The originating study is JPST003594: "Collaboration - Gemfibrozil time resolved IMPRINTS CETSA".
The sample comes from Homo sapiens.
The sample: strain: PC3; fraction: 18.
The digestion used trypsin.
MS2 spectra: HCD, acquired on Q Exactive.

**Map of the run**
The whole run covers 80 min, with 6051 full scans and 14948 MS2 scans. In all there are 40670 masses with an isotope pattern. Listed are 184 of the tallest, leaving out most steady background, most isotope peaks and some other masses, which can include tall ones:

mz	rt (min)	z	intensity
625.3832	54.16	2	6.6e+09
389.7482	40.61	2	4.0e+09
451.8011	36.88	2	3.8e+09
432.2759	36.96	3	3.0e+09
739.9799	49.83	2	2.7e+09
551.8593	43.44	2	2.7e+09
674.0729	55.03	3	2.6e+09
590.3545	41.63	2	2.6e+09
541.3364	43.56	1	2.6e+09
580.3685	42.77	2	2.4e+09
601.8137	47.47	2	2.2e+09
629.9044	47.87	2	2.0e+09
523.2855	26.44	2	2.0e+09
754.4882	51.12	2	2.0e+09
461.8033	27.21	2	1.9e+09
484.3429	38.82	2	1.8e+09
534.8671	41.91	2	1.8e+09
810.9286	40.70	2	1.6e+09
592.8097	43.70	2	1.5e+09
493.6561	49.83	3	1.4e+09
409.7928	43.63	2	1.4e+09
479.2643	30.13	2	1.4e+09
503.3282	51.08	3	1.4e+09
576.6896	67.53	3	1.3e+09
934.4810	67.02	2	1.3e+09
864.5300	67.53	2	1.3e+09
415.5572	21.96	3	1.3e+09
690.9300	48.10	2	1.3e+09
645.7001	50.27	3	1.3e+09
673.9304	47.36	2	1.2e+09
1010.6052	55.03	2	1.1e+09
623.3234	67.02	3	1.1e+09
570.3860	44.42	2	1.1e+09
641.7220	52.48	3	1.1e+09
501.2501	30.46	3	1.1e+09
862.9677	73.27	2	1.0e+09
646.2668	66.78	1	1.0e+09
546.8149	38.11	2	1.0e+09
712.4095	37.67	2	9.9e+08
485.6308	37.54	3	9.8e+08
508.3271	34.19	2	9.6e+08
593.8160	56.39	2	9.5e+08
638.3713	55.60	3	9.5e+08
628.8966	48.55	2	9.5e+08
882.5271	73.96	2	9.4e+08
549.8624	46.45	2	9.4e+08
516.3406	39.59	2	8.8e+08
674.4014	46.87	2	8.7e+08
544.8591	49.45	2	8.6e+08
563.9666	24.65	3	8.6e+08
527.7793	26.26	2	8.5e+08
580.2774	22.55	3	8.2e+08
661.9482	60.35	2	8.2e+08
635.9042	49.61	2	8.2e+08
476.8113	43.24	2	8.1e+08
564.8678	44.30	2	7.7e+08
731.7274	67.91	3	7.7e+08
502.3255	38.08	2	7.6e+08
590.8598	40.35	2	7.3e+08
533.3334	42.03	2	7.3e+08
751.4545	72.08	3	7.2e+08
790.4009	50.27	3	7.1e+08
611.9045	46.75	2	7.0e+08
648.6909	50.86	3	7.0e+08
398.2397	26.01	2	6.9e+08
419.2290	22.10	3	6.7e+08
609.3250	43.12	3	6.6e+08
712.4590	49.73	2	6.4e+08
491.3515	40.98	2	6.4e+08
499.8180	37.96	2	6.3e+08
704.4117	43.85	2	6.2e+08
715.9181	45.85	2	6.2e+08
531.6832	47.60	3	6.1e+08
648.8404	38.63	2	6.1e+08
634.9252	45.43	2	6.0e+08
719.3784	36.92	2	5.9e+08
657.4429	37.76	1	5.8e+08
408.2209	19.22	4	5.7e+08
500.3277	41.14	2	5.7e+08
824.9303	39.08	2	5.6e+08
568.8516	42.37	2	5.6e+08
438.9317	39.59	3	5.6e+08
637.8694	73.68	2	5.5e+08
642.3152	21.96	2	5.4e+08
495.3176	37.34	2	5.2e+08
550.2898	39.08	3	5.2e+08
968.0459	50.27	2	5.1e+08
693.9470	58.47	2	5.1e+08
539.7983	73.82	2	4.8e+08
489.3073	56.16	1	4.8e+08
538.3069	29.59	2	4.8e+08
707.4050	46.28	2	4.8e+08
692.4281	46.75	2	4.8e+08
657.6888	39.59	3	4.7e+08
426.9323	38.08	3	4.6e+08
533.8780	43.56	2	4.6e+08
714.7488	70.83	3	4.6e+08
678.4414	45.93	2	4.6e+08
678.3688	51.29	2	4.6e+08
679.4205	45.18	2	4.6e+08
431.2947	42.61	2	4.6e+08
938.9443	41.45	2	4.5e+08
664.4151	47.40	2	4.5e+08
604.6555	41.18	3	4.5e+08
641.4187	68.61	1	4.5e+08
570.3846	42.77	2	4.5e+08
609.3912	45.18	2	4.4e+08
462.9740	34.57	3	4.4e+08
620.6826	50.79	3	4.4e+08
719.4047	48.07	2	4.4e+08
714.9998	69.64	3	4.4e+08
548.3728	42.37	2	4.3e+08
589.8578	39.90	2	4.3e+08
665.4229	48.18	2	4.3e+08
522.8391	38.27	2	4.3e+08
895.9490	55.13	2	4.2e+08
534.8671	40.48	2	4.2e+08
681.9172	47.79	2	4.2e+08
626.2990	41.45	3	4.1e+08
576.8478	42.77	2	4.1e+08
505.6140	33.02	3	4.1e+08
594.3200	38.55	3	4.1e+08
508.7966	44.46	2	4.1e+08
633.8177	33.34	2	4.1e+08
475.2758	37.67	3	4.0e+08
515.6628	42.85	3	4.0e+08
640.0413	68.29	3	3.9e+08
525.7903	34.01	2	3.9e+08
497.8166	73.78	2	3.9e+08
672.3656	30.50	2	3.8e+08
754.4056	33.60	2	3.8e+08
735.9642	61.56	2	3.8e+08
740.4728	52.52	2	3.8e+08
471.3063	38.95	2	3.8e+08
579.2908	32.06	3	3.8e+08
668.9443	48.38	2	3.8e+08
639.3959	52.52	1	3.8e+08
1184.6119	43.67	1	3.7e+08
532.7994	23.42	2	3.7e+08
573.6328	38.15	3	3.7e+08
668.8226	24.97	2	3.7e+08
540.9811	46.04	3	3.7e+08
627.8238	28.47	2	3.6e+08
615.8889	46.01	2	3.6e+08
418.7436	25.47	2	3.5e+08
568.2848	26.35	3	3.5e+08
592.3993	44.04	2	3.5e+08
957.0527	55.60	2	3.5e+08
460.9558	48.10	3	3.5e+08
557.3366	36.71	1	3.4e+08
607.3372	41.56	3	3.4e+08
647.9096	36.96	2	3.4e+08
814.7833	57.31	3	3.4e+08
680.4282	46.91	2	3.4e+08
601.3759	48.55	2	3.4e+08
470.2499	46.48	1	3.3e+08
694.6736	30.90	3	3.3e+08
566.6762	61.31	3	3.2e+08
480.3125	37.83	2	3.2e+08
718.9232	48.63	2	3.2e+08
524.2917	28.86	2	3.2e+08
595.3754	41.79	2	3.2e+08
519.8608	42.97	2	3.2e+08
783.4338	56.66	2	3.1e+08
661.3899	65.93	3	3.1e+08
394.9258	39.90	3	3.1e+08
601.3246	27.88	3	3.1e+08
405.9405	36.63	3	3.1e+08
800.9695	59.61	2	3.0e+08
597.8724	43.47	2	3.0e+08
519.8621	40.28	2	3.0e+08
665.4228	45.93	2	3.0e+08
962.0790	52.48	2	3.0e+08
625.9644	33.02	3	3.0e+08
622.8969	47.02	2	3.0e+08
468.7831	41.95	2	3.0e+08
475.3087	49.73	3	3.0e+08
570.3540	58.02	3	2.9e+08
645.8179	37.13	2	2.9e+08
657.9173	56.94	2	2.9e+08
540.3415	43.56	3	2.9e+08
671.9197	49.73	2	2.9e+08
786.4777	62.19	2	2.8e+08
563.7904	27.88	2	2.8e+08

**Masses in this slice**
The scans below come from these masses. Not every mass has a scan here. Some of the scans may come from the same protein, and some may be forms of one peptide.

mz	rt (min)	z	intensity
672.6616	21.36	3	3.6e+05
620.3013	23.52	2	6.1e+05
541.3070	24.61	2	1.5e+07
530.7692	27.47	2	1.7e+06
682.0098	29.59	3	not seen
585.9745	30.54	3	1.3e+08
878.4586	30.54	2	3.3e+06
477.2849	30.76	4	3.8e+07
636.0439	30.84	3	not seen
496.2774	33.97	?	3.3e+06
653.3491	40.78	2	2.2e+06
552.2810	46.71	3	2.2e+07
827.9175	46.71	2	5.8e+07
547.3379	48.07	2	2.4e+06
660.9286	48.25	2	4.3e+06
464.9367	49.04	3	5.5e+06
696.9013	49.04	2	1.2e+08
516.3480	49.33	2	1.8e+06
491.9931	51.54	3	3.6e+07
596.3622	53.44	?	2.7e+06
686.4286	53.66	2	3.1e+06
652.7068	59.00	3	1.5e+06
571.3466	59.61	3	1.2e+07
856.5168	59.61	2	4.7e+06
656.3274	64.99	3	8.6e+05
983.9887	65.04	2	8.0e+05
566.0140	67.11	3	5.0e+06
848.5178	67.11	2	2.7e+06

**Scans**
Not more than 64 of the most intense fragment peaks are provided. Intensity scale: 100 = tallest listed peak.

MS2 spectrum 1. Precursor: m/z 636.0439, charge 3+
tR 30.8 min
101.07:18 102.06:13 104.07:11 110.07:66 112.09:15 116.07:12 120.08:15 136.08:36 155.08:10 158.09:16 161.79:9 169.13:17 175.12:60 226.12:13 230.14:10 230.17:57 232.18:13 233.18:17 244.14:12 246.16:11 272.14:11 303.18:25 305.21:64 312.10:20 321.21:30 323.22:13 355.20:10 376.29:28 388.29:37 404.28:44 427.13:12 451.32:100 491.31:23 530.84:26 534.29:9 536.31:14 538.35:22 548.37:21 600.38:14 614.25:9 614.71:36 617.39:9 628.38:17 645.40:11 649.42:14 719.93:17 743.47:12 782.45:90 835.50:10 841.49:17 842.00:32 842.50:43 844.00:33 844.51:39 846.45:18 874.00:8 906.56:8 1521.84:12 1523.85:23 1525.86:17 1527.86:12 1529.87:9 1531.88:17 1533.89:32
Potential peptides:
  [TMTpro]-VSHK[TMTpro]PSGLVM[Oxidation]AR, 0.99
Fragment annotation: Imm-H (110.07); Imm-R-NH3 (112.09); y1-NH3 (158.09); y1 (175.12); y2 (246.16); y5²⁺ (303.18); intact tag (305.21); internal PSGL (355.20); a1 (376.29); b1 (404.28); b2 (491.31); b4²⁺ (530.84); a3 (600.38); prec-CH4SO³⁺ (614.71); internal K[TMTpro]PS (617.39); b3 (628.38); y8-CH4SO (782.45); y8 (846.45)

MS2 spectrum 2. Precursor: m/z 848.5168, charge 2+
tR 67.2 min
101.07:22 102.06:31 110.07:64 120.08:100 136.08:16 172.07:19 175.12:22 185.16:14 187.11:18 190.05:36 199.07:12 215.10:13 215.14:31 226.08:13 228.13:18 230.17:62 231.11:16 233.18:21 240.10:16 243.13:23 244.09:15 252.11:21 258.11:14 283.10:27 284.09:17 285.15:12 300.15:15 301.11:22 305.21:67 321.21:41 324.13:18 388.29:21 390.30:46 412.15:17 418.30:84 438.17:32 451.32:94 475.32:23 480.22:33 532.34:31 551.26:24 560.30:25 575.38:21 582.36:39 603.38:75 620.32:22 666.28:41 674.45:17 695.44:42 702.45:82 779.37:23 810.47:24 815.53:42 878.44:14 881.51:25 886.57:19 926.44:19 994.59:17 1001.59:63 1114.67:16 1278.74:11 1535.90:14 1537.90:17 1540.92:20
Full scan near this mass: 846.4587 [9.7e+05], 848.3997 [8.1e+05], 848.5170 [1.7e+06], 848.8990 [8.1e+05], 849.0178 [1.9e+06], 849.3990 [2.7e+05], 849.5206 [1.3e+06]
Potential peptides:
  [TMTpro]-LGGAVLADIMK[TMTpro], 0.99
Fragment annotation: internal GAV (228.13); internal GGAV (285.15); internal LAD (300.15); intact tag (305.21); a1 (390.30); b1 (418.30); y1 (451.32); b2 (475.32); b3 (532.34); a4 (575.38); y2 (582.36); b4 (603.38); a5 (674.45); y3 (695.44); b5 (702.45); y4 (810.47); b6 (815.53); y5 (881.51); b7 (886.57); y6 (994.59); b8 (1001.59); b9 (1114.67); y10 (1278.74)

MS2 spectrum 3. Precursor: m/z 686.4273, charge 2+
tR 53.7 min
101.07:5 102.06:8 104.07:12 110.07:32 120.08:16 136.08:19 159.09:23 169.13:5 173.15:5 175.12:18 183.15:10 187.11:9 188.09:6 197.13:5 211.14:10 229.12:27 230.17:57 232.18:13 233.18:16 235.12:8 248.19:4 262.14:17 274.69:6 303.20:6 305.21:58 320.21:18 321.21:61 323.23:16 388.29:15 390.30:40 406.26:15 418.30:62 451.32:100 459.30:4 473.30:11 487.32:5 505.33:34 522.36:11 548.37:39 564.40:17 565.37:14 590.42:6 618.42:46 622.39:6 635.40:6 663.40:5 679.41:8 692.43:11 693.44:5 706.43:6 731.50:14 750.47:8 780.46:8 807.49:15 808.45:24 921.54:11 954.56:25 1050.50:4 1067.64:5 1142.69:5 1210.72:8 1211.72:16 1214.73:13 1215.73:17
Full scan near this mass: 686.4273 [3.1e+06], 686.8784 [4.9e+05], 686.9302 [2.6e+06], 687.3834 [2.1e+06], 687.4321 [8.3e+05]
Potential peptides:
  [TMTpro]-IFGGEIK[TMTpro], 0.99
Fragment annotation: Imm-E (102.06); Imm-F (120.08); intact tag (305.21); a1 (390.30); b1 (418.30); y1 (451.32); y2 (564.40); b2 (565.37); b3 (622.39); b4 (679.41); y3 (693.44); y4 (750.47); a5 (780.46); y5 (807.49); b5 (808.45); b6 (921.54); y6 (954.56)

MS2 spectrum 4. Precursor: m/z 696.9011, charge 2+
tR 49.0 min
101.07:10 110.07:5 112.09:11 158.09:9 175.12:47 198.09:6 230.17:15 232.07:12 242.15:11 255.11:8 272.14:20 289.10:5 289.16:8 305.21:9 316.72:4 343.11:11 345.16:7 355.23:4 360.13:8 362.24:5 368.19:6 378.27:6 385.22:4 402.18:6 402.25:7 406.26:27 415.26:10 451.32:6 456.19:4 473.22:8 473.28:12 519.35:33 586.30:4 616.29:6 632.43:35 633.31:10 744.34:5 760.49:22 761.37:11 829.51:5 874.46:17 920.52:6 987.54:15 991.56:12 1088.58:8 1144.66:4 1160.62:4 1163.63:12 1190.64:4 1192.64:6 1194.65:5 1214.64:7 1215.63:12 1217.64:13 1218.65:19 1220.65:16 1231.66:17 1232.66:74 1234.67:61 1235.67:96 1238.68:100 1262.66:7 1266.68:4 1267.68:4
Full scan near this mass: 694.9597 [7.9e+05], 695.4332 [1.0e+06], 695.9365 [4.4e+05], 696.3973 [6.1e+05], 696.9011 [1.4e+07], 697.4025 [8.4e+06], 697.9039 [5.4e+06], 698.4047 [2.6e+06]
Potential peptides:
  [TMTpro]-TILQC[Carbamidomethyl]ALNR, 0.99
Fragment annotation: Imm-Q (101.07); Imm-R-NH3 (112.09); y1-NH3 (158.09); y1 (175.12); y2-NH3 (272.14); y2 (289.16); intact tag (305.21); internal C[Carbamidomethyl]AL (345.16); internal ILQ (355.23); internal QC[Carbamidomethyl]A (360.13); a1 (378.27); y3-NH3 (385.22); internal LQC[Carbamidomethyl] (402.18); y3 (402.25); b1 (406.26); internal LQC[Carbamidomethyl]A (473.22); y4 (473.28); b2 (519.35); y5-NH3 (616.29); b3 (632.43); y5 (633.31); y6-NH3 (744.34); b4 (760.49); y6 (761.37); y7 (874.46); b5 (920.52); y8 (987.54); b6 (991.56)

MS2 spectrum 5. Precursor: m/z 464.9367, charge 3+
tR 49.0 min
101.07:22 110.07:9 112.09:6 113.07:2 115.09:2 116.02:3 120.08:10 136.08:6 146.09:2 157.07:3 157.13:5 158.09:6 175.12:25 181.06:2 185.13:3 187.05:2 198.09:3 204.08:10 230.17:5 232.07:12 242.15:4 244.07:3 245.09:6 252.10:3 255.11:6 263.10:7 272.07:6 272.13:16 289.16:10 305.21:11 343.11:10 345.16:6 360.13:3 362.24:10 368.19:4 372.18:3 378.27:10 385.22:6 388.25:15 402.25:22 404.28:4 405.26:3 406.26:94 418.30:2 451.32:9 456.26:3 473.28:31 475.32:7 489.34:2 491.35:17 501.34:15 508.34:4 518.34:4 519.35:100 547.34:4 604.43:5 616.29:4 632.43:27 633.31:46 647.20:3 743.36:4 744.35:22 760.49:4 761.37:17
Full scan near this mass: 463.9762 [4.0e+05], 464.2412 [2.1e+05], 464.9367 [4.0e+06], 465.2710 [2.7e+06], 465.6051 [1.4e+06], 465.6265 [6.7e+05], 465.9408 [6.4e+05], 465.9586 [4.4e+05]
Same neutral mass as scan 4, in a different charge state and at about the same time. The peaks in common include scan 4's b3, b4, y1, y2, y3, y4, y5 and y6.
Potential peptides:
  [TMTpro]-TILQC[Carbamidomethyl]ALNR, 0.99
Fragment annotation: Imm-Q (101.07); Imm-R-NH3 (112.09); internal AL-CO (157.13); y1-NH3 (158.09); y1 (175.12); internal AL (185.13); internal C[Carbamidomethyl]A-CO (204.08); internal C[Carbamidomethyl]A (232.07); internal LQ (242.15); y2-NH3 (272.13); y2 (289.16); intact tag (305.21); internal C[Carbamidomethyl]AL (345.16); internal QC[Carbamidomethyl]A (360.13); a1 (378.27); y3-NH3 (385.22); y3 (402.25); b1 (406.26); y4-NH3 (456.26); y4 (473.28); a2 (491.35); b2-H2O (501.34); b2 (519.35); a3 (604.43); y5-NH3 (616.29); b3 (632.43); y5 (633.31); y6-NH3 (744.35); b4 (760.49); y6 (761.37)

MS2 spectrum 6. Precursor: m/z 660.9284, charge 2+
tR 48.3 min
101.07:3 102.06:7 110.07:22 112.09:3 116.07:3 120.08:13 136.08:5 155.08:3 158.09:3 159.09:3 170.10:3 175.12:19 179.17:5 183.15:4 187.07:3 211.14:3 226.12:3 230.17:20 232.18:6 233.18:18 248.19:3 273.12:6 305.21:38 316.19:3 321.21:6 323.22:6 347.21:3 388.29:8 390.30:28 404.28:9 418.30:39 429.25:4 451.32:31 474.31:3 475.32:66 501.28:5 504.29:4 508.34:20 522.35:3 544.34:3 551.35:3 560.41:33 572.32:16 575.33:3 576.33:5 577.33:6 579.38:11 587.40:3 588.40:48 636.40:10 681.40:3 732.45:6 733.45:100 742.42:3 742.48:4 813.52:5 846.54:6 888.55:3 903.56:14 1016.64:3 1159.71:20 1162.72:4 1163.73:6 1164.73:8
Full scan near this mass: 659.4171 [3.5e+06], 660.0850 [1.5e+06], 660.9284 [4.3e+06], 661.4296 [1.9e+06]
Potential peptides:
  [TMTpro]-IGLPGAGK[TMTpro], 0.95
Fragment annotation: internal PG (155.08); internal LP-CO (183.15); internal LP (211.14); internal PGA (226.12); intact tag (305.21); a1 (390.30); b1 (418.30); y1 (451.32); b2 (475.32); y2 (508.34); a3 (560.41); y3 (579.38); b3 (588.40); y4 (636.40); y5 (733.45); b5 (742.48); b6 (813.52); y6 (846.54); y7 (903.56)

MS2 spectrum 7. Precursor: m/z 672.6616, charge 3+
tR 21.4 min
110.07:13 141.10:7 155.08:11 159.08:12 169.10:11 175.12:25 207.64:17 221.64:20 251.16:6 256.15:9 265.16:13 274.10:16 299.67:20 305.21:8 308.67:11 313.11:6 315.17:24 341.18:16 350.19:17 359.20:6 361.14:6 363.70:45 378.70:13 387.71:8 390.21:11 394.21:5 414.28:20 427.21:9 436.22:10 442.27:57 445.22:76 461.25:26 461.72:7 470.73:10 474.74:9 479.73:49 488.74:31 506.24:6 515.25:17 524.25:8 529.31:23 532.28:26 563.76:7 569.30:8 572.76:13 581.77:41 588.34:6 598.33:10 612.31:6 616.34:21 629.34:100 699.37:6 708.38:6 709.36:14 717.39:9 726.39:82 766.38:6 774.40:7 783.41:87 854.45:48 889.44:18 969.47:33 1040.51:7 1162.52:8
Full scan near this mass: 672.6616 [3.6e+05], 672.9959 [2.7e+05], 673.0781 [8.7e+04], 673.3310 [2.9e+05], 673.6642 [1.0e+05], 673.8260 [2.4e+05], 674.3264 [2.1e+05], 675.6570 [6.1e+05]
Potential peptides:
  [TMTpro]-HSSTGDSADAGPPAAGSAR, 0.99
Fragment annotation: Imm-H (110.07); internal PA-CO (141.10); internal GP (155.08); internal TG (159.08); internal PA (169.10); y1 (175.12); b1²⁺ (221.64); b2-H2O²⁺ (256.15); b2²⁺ (265.16); internal TGD (274.10); b3-H2O²⁺ (299.67); intact tag (305.21); b3²⁺ (308.67); y7²⁺ (315.17); b4-H2O²⁺ (350.19); b4²⁺ (359.20); internal STGD (361.14); y8²⁺ (363.70); b5-H2O²⁺ (378.70); b5²⁺ (387.71); y4 (390.21); internal PPAAG (394.21); a1 (414.28); b6-H2O²⁺ (436.22); b1 (442.27); b6²⁺ (445.22); y5 (461.25); b7-H2O²⁺ (479.73); b7²⁺ (488.74); b8²⁺ (524.25); b2 (529.31); y6 (532.28); b9-H2O²⁺ (572.76); b9²⁺ (581.77); a3 (588.34); b3-H2O (598.33); y7-NH3 (612.31); b3 (616.34); y7 (629.34); b4-H2O (699.37); y8-H2O (708.38); y8-NH3 (709.36); b4 (717.39); y8 (726.39); y9-NH3 (766.38); b5 (774.40); y9 (783.41); y10 (854.45); b6 (889.44); y11 (969.47); y12 (1040.51); b9 (1162.52)

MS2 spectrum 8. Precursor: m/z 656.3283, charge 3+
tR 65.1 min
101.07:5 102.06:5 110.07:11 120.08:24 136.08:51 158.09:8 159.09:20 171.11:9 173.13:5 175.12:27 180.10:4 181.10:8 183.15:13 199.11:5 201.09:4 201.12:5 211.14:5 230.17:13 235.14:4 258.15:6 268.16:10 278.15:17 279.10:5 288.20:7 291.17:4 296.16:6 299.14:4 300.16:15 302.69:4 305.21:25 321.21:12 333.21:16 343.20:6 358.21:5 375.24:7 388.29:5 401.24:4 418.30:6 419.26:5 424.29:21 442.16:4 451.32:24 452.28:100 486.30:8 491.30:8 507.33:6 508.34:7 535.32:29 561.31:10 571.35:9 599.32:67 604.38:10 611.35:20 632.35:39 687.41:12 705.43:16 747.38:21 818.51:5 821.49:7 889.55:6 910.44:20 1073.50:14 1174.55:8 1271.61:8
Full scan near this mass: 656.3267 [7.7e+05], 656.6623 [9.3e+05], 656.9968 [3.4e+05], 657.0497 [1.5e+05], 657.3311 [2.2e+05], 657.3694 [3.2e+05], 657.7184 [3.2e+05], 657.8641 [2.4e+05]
Potential peptides:
  [TMTpro]-FM[Oxidation]PPTYYDAWSLR, 0.99
Fragment annotation: Imm-F (120.08); Imm-Y (136.08); y1-NH3 (158.09); Imm-W (159.09); internal PT-CO (171.11); internal SL-CO (173.13); y1 (175.12); internal PT-H2O (181.10); internal PT (199.11); internal SL (201.12); internal PPT-H2O (278.15); internal YD (279.10); y2 (288.20); internal PPT (296.16); intact tag (305.21); y3-NH3 (358.21); y3 (375.24); a1 (424.29); internal YYD (442.16); b1 (452.28); b2-CH4SO (535.32); y4 (561.31); b2 (599.32); y5 (632.35); y6 (747.38); y7 (910.44); y8 (1073.50); y9 (1174.55); y10 (1271.61)

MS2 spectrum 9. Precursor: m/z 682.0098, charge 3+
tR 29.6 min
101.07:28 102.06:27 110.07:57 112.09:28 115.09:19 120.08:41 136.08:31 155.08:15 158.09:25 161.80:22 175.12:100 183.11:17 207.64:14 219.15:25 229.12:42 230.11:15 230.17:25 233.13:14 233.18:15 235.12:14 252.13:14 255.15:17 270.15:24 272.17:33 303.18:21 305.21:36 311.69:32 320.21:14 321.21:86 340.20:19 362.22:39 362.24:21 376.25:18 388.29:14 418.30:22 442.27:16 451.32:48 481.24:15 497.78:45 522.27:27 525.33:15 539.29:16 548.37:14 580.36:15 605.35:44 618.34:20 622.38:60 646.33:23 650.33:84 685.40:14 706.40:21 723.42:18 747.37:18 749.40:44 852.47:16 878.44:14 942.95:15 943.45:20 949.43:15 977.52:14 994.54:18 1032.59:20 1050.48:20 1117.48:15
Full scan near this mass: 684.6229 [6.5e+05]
Potential peptides:
  [TMTpro]-GC[Carbamidomethyl]QVEGDAAETPPRPR, 0.99
Fragment annotation: Imm-Q (101.07); Imm-E (102.06); Imm-R-NH3 (112.09); y1-NH3 (158.09); y1 (175.12); internal VE (229.12); y2-NH3 (255.15); y2 (272.17); y5-NH3²⁺ (303.18); intact tag (305.21); y5²⁺ (311.69); y6²⁺ (362.22); b1 (362.24); y9²⁺ (497.78); b2 (522.27); y4 (525.33); y5-NH3 (605.35); y5 (622.38); b3 (650.33); y6-NH3 (706.40); y6 (723.42); b4 (749.40); y7 (852.47); b5 (878.44); y9-NH3 (977.52); y9 (994.54); b7 (1050.48)

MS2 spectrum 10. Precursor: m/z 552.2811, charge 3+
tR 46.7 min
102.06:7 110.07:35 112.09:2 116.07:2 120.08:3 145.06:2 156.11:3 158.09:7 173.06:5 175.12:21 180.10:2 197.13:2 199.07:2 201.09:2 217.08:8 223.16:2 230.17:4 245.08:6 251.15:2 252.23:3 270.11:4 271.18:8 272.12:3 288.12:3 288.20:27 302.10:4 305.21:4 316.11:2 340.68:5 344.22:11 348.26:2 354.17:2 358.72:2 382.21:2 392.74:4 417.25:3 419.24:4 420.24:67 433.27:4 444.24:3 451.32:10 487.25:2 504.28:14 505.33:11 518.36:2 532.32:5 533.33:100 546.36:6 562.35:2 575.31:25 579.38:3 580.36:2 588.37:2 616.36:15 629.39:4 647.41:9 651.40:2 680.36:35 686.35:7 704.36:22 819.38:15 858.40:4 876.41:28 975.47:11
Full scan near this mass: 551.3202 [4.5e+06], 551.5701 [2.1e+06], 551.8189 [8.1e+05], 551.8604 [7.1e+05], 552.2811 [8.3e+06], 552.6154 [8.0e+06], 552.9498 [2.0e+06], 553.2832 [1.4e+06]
Potential peptides:
  [TMTpro]-DLM[Oxidation]VGDEASELR, 0.99
Fragment annotation: Imm-E (102.06); Imm-R-NH3 (112.09); internal GD-CO (145.06); y1-NH3 (158.09); internal GD (173.06); y1 (175.12); internal SE-H2O (199.07); internal EA (201.09); internal SE (217.08); internal DE (245.08); internal EAS-H2O (270.11); y2-NH3 (271.18); internal VGD (272.12); internal EAS (288.12); y2 (288.20); internal GDE (302.10); intact tag (305.21); internal DEA (316.11); y3 (417.25); b1 (420.24); y4-NH3 (487.25); y4 (504.28); a2 (505.33); b2 (533.33); y5 (575.31); b3-CH4SO (616.36); b3 (680.36); y6-H2O (686.35); y6 (704.36); y7 (819.38); y8-H2O (858.40); y8 (876.41); y9 (975.47)

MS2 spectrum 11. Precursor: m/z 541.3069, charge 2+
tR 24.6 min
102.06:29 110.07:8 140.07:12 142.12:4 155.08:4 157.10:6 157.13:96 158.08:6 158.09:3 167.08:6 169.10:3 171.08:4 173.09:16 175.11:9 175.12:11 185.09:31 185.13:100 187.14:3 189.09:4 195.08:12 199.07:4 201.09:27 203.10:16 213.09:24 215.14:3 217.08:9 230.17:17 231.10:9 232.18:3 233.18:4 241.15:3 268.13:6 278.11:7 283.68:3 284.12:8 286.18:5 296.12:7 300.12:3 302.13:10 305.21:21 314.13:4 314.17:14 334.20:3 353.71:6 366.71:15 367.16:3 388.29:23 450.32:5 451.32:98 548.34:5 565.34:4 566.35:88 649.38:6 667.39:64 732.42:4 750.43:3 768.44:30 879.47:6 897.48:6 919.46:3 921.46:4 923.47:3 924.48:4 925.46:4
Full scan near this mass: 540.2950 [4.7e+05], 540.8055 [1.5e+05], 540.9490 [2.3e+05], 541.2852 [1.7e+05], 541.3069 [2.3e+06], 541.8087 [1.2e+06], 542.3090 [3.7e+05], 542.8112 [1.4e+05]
Potential peptides:
  LAETTDK[TMTpro], 0.98
Fragment annotation: Imm-E (102.06); a2 (157.13); internal AE-CO (173.09); internal TT-CO (175.11); internal TT-H2O (185.09); b2 (185.13); internal TD-CO (189.09); internal TD-H2O (199.07); internal AE (201.09); internal TT (203.10); internal ET-H2O (213.09); internal TD (217.08); internal ET (231.10); internal AET-H2O (284.12); a3 (286.18); internal AET (302.13); intact tag (305.21); b3 (314.17); y1 (451.32); y2-H2O (548.34); y2 (566.35); y3-H2O (649.38); y3 (667.39); y4-H2O (750.43); y4 (768.44); y5-H2O (879.47); y5 (897.48)

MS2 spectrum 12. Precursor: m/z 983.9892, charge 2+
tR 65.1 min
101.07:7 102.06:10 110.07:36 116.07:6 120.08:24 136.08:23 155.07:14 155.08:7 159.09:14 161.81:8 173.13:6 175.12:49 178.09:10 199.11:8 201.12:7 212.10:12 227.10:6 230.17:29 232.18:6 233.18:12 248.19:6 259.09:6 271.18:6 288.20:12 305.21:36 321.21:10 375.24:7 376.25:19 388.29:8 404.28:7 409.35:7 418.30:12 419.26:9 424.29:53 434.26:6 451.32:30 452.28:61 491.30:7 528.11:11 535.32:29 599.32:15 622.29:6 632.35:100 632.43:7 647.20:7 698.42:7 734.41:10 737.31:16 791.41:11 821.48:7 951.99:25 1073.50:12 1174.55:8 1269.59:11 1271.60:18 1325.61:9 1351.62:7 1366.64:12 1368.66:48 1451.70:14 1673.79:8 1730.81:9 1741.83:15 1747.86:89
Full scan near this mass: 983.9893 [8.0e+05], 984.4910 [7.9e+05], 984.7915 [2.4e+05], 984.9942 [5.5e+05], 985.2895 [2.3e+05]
The same neutral mass as scan 8, in a different charge state and at about the same time. Recurring here: scan 8's b2, y1, y2, y3, y5, y8, y9 and y10.
Potential peptides:
  [TMTpro]-FM[Oxidation]PPTYYDAWSLR, 0.99
Fragment annotation: Imm-F (120.08); Imm-Y (136.08); Imm-W (159.09); internal SL-CO (173.13); y1 (175.12); internal PT (199.11); internal SL (201.12); y2-NH3 (271.18); y2 (288.20); intact tag (305.21); y3 (375.24); a1 (424.29); b1 (452.28); b2-CH4SO (535.32); b2 (599.32); internal PPTYY (622.29); y5 (632.35); internal PPTYYD (737.31); prec-CH4SO²⁺ (951.99); y8 (1073.50); y9 (1174.55); y10 (1271.60); y11-NH3 (1351.62); y11 (1368.66); y12-CH4SO (1451.70)

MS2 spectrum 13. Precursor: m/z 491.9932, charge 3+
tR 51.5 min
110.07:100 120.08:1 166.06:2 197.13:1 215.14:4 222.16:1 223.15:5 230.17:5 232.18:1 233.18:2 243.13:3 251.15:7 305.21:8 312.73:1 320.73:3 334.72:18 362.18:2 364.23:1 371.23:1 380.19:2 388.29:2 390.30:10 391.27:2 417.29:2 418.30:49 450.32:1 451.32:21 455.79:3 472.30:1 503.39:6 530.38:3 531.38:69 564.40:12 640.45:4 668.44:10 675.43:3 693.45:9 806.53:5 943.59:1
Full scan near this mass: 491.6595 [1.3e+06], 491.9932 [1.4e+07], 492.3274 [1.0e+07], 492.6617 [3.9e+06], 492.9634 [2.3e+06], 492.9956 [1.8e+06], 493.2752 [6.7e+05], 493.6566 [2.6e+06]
Potential peptides:
  [TMTpro]-LIHLEIK[TMTpro], 0.98
Fragment annotation: Imm-H (110.07); internal LE-CO (215.14); internal IH-CO (223.15); internal LE (243.13); internal IH (251.15); intact tag (305.21); b3²⁺ (334.72); internal HLE-H2O (362.18); internal IHL (364.23); internal HLE (380.19); a1 (390.30); b4²⁺ (391.27); b1 (418.30); y1 (451.32); b5²⁺ (455.79); y5²⁺ (472.30); a2 (503.39); b2 (531.38); y2 (564.40); a3 (640.45); b3 (668.44); y3-H2O (675.43); y3 (693.45); y4 (806.53); y5 (943.59)

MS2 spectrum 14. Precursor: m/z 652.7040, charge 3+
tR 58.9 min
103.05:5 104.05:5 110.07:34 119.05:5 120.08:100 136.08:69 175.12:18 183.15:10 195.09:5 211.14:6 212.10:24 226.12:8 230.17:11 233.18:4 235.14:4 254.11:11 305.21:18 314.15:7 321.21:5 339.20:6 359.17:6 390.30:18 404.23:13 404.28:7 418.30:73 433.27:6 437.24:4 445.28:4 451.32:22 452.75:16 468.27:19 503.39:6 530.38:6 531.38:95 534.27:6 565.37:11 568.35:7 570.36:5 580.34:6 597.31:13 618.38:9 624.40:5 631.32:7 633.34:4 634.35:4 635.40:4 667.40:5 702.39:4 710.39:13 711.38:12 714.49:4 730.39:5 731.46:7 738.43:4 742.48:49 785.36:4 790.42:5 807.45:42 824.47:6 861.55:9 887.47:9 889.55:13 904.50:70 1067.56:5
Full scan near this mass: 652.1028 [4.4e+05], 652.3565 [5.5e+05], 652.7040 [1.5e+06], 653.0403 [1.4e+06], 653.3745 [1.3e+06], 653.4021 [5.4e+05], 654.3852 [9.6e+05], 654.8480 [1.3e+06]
Potential peptides:
  [TMTpro]-IIPNFYPPLEGHVR, 0.99
Fragment annotation: Imm-H (110.07); Imm-F (120.08); Imm-Y (136.08); y1 (175.12); internal IP-CO (183.15); internal GH (195.09); internal IP (211.14); internal PN (212.10); intact tag (305.21); internal PNF (359.17); a1 (390.30); y7²⁺ (404.23); b1 (418.30); internal PPLE (437.24); y8²⁺ (452.75); y4 (468.27); a2 (503.39); b2 (531.38); internal PLEGH (534.27); y5 (597.31); internal PPLEGH (631.32); internal PLEGHV (633.34); y6 (710.39); a4 (714.49); b4 (742.48); y7-NH3 (790.42); y7 (807.45); a5 (861.55); y8-NH3 (887.47); b5 (889.55); y8 (904.50); y9 (1067.56)

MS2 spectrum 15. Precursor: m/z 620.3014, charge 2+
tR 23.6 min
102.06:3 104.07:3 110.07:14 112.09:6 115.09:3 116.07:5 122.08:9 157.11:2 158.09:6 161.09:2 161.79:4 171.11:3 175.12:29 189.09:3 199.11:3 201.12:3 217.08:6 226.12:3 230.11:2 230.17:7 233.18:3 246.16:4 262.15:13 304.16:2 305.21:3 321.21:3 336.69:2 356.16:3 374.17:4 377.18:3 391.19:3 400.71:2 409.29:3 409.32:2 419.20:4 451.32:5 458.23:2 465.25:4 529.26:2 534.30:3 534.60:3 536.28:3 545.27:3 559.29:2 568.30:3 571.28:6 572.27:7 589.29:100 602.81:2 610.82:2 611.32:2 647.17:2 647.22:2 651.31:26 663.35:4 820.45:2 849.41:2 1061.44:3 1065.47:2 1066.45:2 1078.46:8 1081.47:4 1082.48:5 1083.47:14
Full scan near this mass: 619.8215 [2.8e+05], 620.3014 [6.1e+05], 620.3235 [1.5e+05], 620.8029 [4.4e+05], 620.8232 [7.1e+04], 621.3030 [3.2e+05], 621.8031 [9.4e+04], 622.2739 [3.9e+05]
Potential peptides:
  [TMTpro]-C[Carbamidomethyl]ADPTSER, 0.99
Fragment annotation: Imm-E (102.06); Imm-R-NH3 (112.09); y1-H2O (157.11); y1-NH3 (158.09); internal TS-CO (161.09); internal PT-CO (171.11); y1 (175.12); internal TS (189.09); internal PT (199.11); internal SE (217.08); y2 (304.16); intact tag (305.21); y3-NH3 (374.17); y3 (391.19); b1 (465.25); b2 (536.28); y5-H2O (571.28); y5-NH3 (572.27); y5 (589.29); b3 (651.31); b5 (849.41)

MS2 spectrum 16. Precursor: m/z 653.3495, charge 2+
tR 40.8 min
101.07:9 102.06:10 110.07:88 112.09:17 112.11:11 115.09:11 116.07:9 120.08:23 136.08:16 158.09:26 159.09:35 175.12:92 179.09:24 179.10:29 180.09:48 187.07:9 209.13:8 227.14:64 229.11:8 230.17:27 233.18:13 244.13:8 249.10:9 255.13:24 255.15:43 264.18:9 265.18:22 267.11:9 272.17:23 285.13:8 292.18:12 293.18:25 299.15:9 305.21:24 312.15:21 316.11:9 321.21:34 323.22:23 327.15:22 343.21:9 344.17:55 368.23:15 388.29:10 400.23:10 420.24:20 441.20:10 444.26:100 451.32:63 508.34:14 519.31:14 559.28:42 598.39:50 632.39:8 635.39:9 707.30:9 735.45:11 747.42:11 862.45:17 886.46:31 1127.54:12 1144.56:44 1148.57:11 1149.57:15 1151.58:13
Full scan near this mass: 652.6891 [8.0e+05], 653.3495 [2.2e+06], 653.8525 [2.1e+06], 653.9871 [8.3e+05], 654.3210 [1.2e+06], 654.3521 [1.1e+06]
Potential peptides:
  [TMTpro]-DVLN[Deamidated]DTAPR, 0.99
Fragment annotation: Imm-R-NH3 (112.09); y1-NH3 (158.09); y1 (175.12); y2-NH3 (255.15); y2 (272.17); intact tag (305.21); y3 (343.21); b1 (420.24); y4 (444.26); b2 (519.31); y5 (559.28); b3 (632.39); b4 (747.42); b5 (862.45); y8 (886.46)

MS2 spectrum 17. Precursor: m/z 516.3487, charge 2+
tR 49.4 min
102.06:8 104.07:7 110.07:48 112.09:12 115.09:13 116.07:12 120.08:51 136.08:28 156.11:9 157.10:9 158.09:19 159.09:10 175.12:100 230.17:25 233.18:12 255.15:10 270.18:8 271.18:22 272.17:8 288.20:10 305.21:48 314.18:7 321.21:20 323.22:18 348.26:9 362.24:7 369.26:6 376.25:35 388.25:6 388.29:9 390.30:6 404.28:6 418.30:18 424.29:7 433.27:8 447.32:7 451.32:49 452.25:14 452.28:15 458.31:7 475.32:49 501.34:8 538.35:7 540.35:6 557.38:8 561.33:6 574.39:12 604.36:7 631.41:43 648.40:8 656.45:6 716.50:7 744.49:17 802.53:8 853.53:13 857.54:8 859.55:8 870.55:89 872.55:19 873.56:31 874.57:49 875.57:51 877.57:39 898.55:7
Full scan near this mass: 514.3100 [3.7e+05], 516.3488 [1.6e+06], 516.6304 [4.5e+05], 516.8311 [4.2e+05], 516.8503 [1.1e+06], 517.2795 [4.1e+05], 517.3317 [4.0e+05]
Potential peptides:
  [TMTpro]-AVVGLLR, 0.99
Fragment annotation: Imm-R-NH3 (112.09); y1-NH3 (158.09); y1 (175.12); internal VGL (270.18); y2-NH3 (271.18); y2 (288.20); intact tag (305.21); a1 (348.26); b1 (376.25); a2 (447.32); y4 (458.31); b2 (475.32); y5-NH3 (540.35); y5 (557.38); b3 (574.39); b4 (631.41); y6 (656.45); a5 (716.50); b5 (744.49)

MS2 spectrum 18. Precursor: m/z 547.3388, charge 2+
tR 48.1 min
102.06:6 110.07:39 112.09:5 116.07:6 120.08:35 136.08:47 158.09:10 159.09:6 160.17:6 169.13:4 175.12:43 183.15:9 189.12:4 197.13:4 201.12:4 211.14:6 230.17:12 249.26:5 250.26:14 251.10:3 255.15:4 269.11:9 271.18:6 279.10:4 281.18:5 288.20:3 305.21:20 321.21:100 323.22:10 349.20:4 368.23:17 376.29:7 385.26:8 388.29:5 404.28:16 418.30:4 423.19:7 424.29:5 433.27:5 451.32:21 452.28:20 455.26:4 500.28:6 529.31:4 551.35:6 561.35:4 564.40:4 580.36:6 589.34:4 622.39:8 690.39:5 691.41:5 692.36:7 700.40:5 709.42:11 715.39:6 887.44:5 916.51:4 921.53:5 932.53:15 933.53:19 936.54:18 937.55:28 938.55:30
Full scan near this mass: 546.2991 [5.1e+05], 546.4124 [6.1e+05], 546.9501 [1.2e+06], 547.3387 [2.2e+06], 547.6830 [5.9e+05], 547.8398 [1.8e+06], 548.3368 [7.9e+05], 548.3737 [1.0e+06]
Potential peptides:
  [TMTpro]-VFASPLR, 0.99
Fragment annotation: Imm-R-NH3 (112.09); Imm-F (120.08); y1-NH3 (158.09); y1 (175.12); y2-NH3 (271.18); y2 (288.20); intact tag (305.21); y3-NH3 (368.23); a1 (376.29); y3 (385.26); b1 (404.28); y4-NH3 (455.26); b2 (551.35); b3 (622.39); y6 (690.39); b4-H2O (691.41); b4 (709.42)

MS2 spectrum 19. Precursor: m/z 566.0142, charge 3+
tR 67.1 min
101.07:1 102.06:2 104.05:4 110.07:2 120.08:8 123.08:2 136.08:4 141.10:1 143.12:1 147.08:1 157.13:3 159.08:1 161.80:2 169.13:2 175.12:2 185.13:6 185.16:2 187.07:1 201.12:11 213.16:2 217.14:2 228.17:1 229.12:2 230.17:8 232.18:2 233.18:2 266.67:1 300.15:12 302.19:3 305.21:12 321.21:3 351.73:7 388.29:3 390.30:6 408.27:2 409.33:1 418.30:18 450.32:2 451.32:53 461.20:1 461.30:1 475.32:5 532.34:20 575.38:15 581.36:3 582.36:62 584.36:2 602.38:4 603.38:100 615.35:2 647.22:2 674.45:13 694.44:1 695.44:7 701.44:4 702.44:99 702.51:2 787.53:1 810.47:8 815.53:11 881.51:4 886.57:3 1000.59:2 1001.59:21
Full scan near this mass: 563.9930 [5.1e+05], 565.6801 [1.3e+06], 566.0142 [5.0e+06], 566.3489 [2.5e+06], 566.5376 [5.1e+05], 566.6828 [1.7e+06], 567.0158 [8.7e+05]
Same neutral mass as scan 2, in a different charge state and at about the same time. Recurring here: that scan's b6, b7, b8, y1, y2, y3, y4 and y5.
Potential peptides:
  [TMTpro]-LGGAVLADIMK[TMTpro], 0.99
Fragment annotation: Imm-M (104.05); internal LA-CO (157.13); internal AD-CO (159.08); internal LA (185.13); internal VL-CO (185.16); internal AD (187.07); internal DI-CO (201.12); internal VL (213.16); internal DI (229.12); internal LAD (300.15); intact tag (305.21); a1 (390.30); b1 (418.30); y1 (451.32); b2 (475.32); b3 (532.34); a4 (575.38); y2 (582.36); b4 (603.38); a5 (674.45); y3 (695.44); b5 (702.44); a6 (787.53); y4 (810.47); b6 (815.53); y5 (881.51); b7 (886.57); b8 (1001.59)

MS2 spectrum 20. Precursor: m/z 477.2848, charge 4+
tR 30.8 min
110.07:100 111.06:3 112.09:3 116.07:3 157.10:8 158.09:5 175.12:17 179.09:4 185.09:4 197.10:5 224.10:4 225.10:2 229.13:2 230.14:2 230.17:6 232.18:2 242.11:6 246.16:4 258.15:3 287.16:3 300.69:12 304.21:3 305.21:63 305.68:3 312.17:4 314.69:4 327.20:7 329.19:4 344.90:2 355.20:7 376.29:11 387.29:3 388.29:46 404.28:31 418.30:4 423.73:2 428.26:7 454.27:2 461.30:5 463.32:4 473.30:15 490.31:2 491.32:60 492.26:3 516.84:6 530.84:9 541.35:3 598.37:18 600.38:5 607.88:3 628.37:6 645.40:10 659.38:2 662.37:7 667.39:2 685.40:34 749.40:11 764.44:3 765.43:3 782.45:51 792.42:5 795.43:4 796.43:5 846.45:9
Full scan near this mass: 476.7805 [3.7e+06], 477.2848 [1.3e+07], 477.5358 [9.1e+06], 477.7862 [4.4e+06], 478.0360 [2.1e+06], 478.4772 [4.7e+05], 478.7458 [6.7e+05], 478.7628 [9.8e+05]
The same neutral mass as scan 1, in a different charge state and at about the same time. Recurring here: that scan's b1, b2, b3, b4²⁺, y1, y2 and y8.
Potential peptides:
  [TMTpro]-VSHK[TMTpro]PSGLVM[Oxidation]AR, 0.99
Fragment annotation: Imm-H (110.07); Imm-R-NH3 (112.09); internal PS-CO (157.10); y1-NH3 (158.09); y1 (175.12); internal PS (185.09); internal SH-CO (197.10); internal PSG-H2O (224.10); internal SH (225.10); y2-NH3 (229.13); internal PSG (242.11); y2 (246.16); internal SGL (258.15); intact tag (305.21); b3-H2O²⁺ (305.68); b3²⁺ (314.69); y3-CH4SO (329.19); internal PSGL (355.20); a1 (376.29); b1 (404.28); y8²⁺ (423.73); y4-CH4SO (428.26); internal PSGLV (454.27); a2 (463.32); b2-H2O (473.30); b2 (491.32); y4 (492.26); b4²⁺ (530.84); y5-CH4SO (541.35); y6-CH4SO (598.37); a3 (600.38); b3 (628.37); y6 (662.37); y7-CH4SO (685.40); y7 (749.40); y8-CH4SO (782.45); y8 (846.45)

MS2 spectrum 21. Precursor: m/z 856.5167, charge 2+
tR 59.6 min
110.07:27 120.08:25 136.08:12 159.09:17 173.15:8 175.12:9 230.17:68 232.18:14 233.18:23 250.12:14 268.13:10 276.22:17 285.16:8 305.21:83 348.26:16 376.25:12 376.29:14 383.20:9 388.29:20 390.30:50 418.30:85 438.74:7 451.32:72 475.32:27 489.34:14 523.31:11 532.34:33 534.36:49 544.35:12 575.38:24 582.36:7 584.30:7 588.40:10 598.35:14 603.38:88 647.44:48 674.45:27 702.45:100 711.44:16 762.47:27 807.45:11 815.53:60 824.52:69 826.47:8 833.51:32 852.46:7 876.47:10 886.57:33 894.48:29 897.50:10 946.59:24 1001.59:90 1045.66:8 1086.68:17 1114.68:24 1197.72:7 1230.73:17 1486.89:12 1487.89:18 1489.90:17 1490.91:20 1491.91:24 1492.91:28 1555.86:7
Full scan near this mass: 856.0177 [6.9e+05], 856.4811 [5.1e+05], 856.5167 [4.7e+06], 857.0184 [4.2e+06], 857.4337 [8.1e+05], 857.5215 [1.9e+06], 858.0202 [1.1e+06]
Compared with scan 19, this peptide measures about 16.00 Da heavier. Recurring here: scan 19's b2, b3, b4, b5, b6, b7, b8 and y1. Shifted by that mass: scan 19's y2 to 598.35, y3 to 711.44, y4 to 826.47, y5 to 897.50.
Potential peptides:
  [TMTpro]-LGGAVLADIM[Oxidation]K[TMTpro], 0.99
Fragment annotation: internal GGAV (285.16); intact tag (305.21); a1 (390.30); b1 (418.30); y1 (451.32); b2 (475.32); b3 (532.34); y2-CH4SO (534.36); a4 (575.38); y2 (598.35); b4 (603.38); y3-CH4SO (647.44); a5 (674.45); b5 (702.45); y3 (711.44); y4-CH4SO (762.47); b6 (815.53); prec-CH4SO²⁺ (824.52); y4 (826.47); y5-CH4SO (833.51); b7 (886.57); y5 (897.50); y6-CH4SO (946.59); b8 (1001.59); y7-CH4SO (1045.66); a9 (1086.68); b9 (1114.68); b10-CH4SO (1197.72); y10-CH4SO (1230.73)

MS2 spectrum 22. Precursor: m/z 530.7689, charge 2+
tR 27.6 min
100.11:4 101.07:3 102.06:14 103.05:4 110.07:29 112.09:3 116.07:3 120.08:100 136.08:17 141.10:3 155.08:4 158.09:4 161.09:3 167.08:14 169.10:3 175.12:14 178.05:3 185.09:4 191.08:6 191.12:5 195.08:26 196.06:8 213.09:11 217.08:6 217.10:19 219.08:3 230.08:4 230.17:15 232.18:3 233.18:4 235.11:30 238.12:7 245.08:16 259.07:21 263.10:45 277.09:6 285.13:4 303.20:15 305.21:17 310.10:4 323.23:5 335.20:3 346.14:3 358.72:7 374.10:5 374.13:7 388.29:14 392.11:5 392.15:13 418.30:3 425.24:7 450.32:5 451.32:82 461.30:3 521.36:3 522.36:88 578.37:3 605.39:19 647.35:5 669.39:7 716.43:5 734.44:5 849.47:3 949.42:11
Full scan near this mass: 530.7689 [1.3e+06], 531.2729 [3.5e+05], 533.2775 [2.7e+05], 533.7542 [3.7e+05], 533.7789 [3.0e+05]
Potential peptides: no peptide assigned

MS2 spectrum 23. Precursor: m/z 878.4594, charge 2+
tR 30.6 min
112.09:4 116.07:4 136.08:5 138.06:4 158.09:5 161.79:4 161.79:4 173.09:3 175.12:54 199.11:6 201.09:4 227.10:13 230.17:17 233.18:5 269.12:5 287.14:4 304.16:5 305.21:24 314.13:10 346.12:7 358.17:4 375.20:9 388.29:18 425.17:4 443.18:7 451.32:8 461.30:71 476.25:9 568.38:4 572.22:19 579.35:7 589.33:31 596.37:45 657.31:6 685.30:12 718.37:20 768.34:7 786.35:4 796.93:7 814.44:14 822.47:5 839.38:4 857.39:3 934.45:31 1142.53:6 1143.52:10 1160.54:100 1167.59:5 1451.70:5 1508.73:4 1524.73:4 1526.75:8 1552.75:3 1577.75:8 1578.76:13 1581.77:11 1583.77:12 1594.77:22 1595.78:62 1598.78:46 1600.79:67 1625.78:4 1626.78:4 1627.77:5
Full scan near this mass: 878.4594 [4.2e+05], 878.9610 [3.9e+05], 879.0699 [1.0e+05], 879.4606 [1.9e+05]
Potential peptides:
  YK[TMTpro]PESEELTAER, 0.99
Fragment annotation: Imm-R-NH3 (112.09); Imm-Y (136.08); y1-NH3 (158.09); internal TA (173.09); y1 (175.12); internal PE-CO (199.11); internal AE (201.09); internal PE (227.10); y2-NH3 (287.14); y2 (304.16); intact tag (305.21); internal PES (314.13); internal ESE (346.12); y3-NH3 (358.17); y3 (375.20); internal PESE (443.18); y4 (476.25); a2 (568.38); internal PESEE (572.22); b2-NH3 (579.35); y5 (589.33); b2 (596.37); internal PESEEL (685.30); y6 (718.37); y11²⁺ (796.93); b4 (822.47); y8 (934.45); y10-H2O (1142.53); y10-NH3 (1143.52); y10 (1160.54); b7 (1167.59)

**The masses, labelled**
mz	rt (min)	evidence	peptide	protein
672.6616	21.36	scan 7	[TMTpro]-HSSTGDSADAGPPAAGSAR	CRACD
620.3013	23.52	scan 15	[TMTpro]-C[Carbamidomethyl]ADPTSER	PTPN11
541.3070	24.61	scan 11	LAETTDK[TMTpro]	PTPN11
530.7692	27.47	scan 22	not assigned	-
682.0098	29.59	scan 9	[TMTpro]-GC[Carbamidomethyl]QVEGDAAETPPRPR	MAP2K1
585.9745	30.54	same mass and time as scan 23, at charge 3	YK[TMTpro]PESEELTAER	P4HB
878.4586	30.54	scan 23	YK[TMTpro]PESEELTAER	P4HB
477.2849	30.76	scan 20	[TMTpro]-VSHK[TMTpro]PSGLVM[Oxidation]AR	MAP2K1
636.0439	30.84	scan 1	[TMTpro]-VSHK[TMTpro]PSGLVM[Oxidation]AR	MAP2K1
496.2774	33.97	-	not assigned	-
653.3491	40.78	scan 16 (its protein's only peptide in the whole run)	[TMTpro]-DVLN[Deamidated]DTAPR	QARS1 (rests on one peptide)
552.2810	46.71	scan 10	[TMTpro]-DLM[Oxidation]VGDEASELR	ACTR2
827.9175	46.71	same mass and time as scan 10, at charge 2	[TMTpro]-DLM[Oxidation]VGDEASELR	ACTR2
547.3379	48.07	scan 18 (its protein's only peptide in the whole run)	[TMTpro]-VFASPLR	ZNF580 (rests on one peptide)
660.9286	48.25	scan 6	[TMTpro]-IGLPGAGK[TMTpro]	HNRNPU (or a close relative)
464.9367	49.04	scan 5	[TMTpro]-TILQC[Carbamidomethyl]ALNR	ANXA7
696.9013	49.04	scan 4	[TMTpro]-TILQC[Carbamidomethyl]ALNR	ANXA7
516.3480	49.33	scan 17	[TMTpro]-AVVGLLR	GBF1
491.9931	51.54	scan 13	[TMTpro]-LIHLEIK[TMTpro]	MAP2K1 (or a close relative)
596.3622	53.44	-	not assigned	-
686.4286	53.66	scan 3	[TMTpro]-IFGGEIK[TMTpro]	P4HB
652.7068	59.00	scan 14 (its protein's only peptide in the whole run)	[TMTpro]-IIPNFYPPLEGHVR	INTS3 (rests on one peptide)
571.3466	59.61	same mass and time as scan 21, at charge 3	[TMTpro]-LGGAVLADIM[Oxidation]K[TMTpro]	ACTR2
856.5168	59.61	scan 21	[TMTpro]-LGGAVLADIM[Oxidation]K[TMTpro]	ACTR2
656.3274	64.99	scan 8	[TMTpro]-FM[Oxidation]PPTYYDAWSLR	ANXA7
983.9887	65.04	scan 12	[TMTpro]-FM[Oxidation]PPTYYDAWSLR	ANXA7
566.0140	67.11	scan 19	[TMTpro]-LGGAVLADIMK[TMTpro]	ACTR2
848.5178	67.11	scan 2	[TMTpro]-LGGAVLADIMK[TMTpro]	ACTR2

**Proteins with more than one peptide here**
- Scans 1, 9, 13 and 20: 3 peptides of Dual specificity mitogen-activated protein kinase kinase 1 (MAP2K1, Q02750). These scans cover residues 85-96, 98-104 and 276-291 of its 393 residues. 1 of the peptides could also come from a close relative.
- Scans 2, 10, 19 and 21: 2 peptides of Actin-related protein 2 (ACTR2, P61160). These scans cover residues 54-65 and 356-366 of its 394 residues.
- Scans 3 and 23: 2 peptides of Protein disulfide-isomerase (P4HB, P07237). These scans cover residues 248-254 and 327-338 of its 508 residues.
- Scans 4, 5, 8 and 12: 2 peptides of Annexin A7 (ANXA7, P20073). These scans cover residues 255-267 and 409-417 of its 488 residues.
- Scans 11 and 15: 2 peptides of Tyrosine-protein phosphatase non-receptor type 11 (PTPN11, Q06124). These scans cover residues 104-111 and 236-242 of its 593 residues.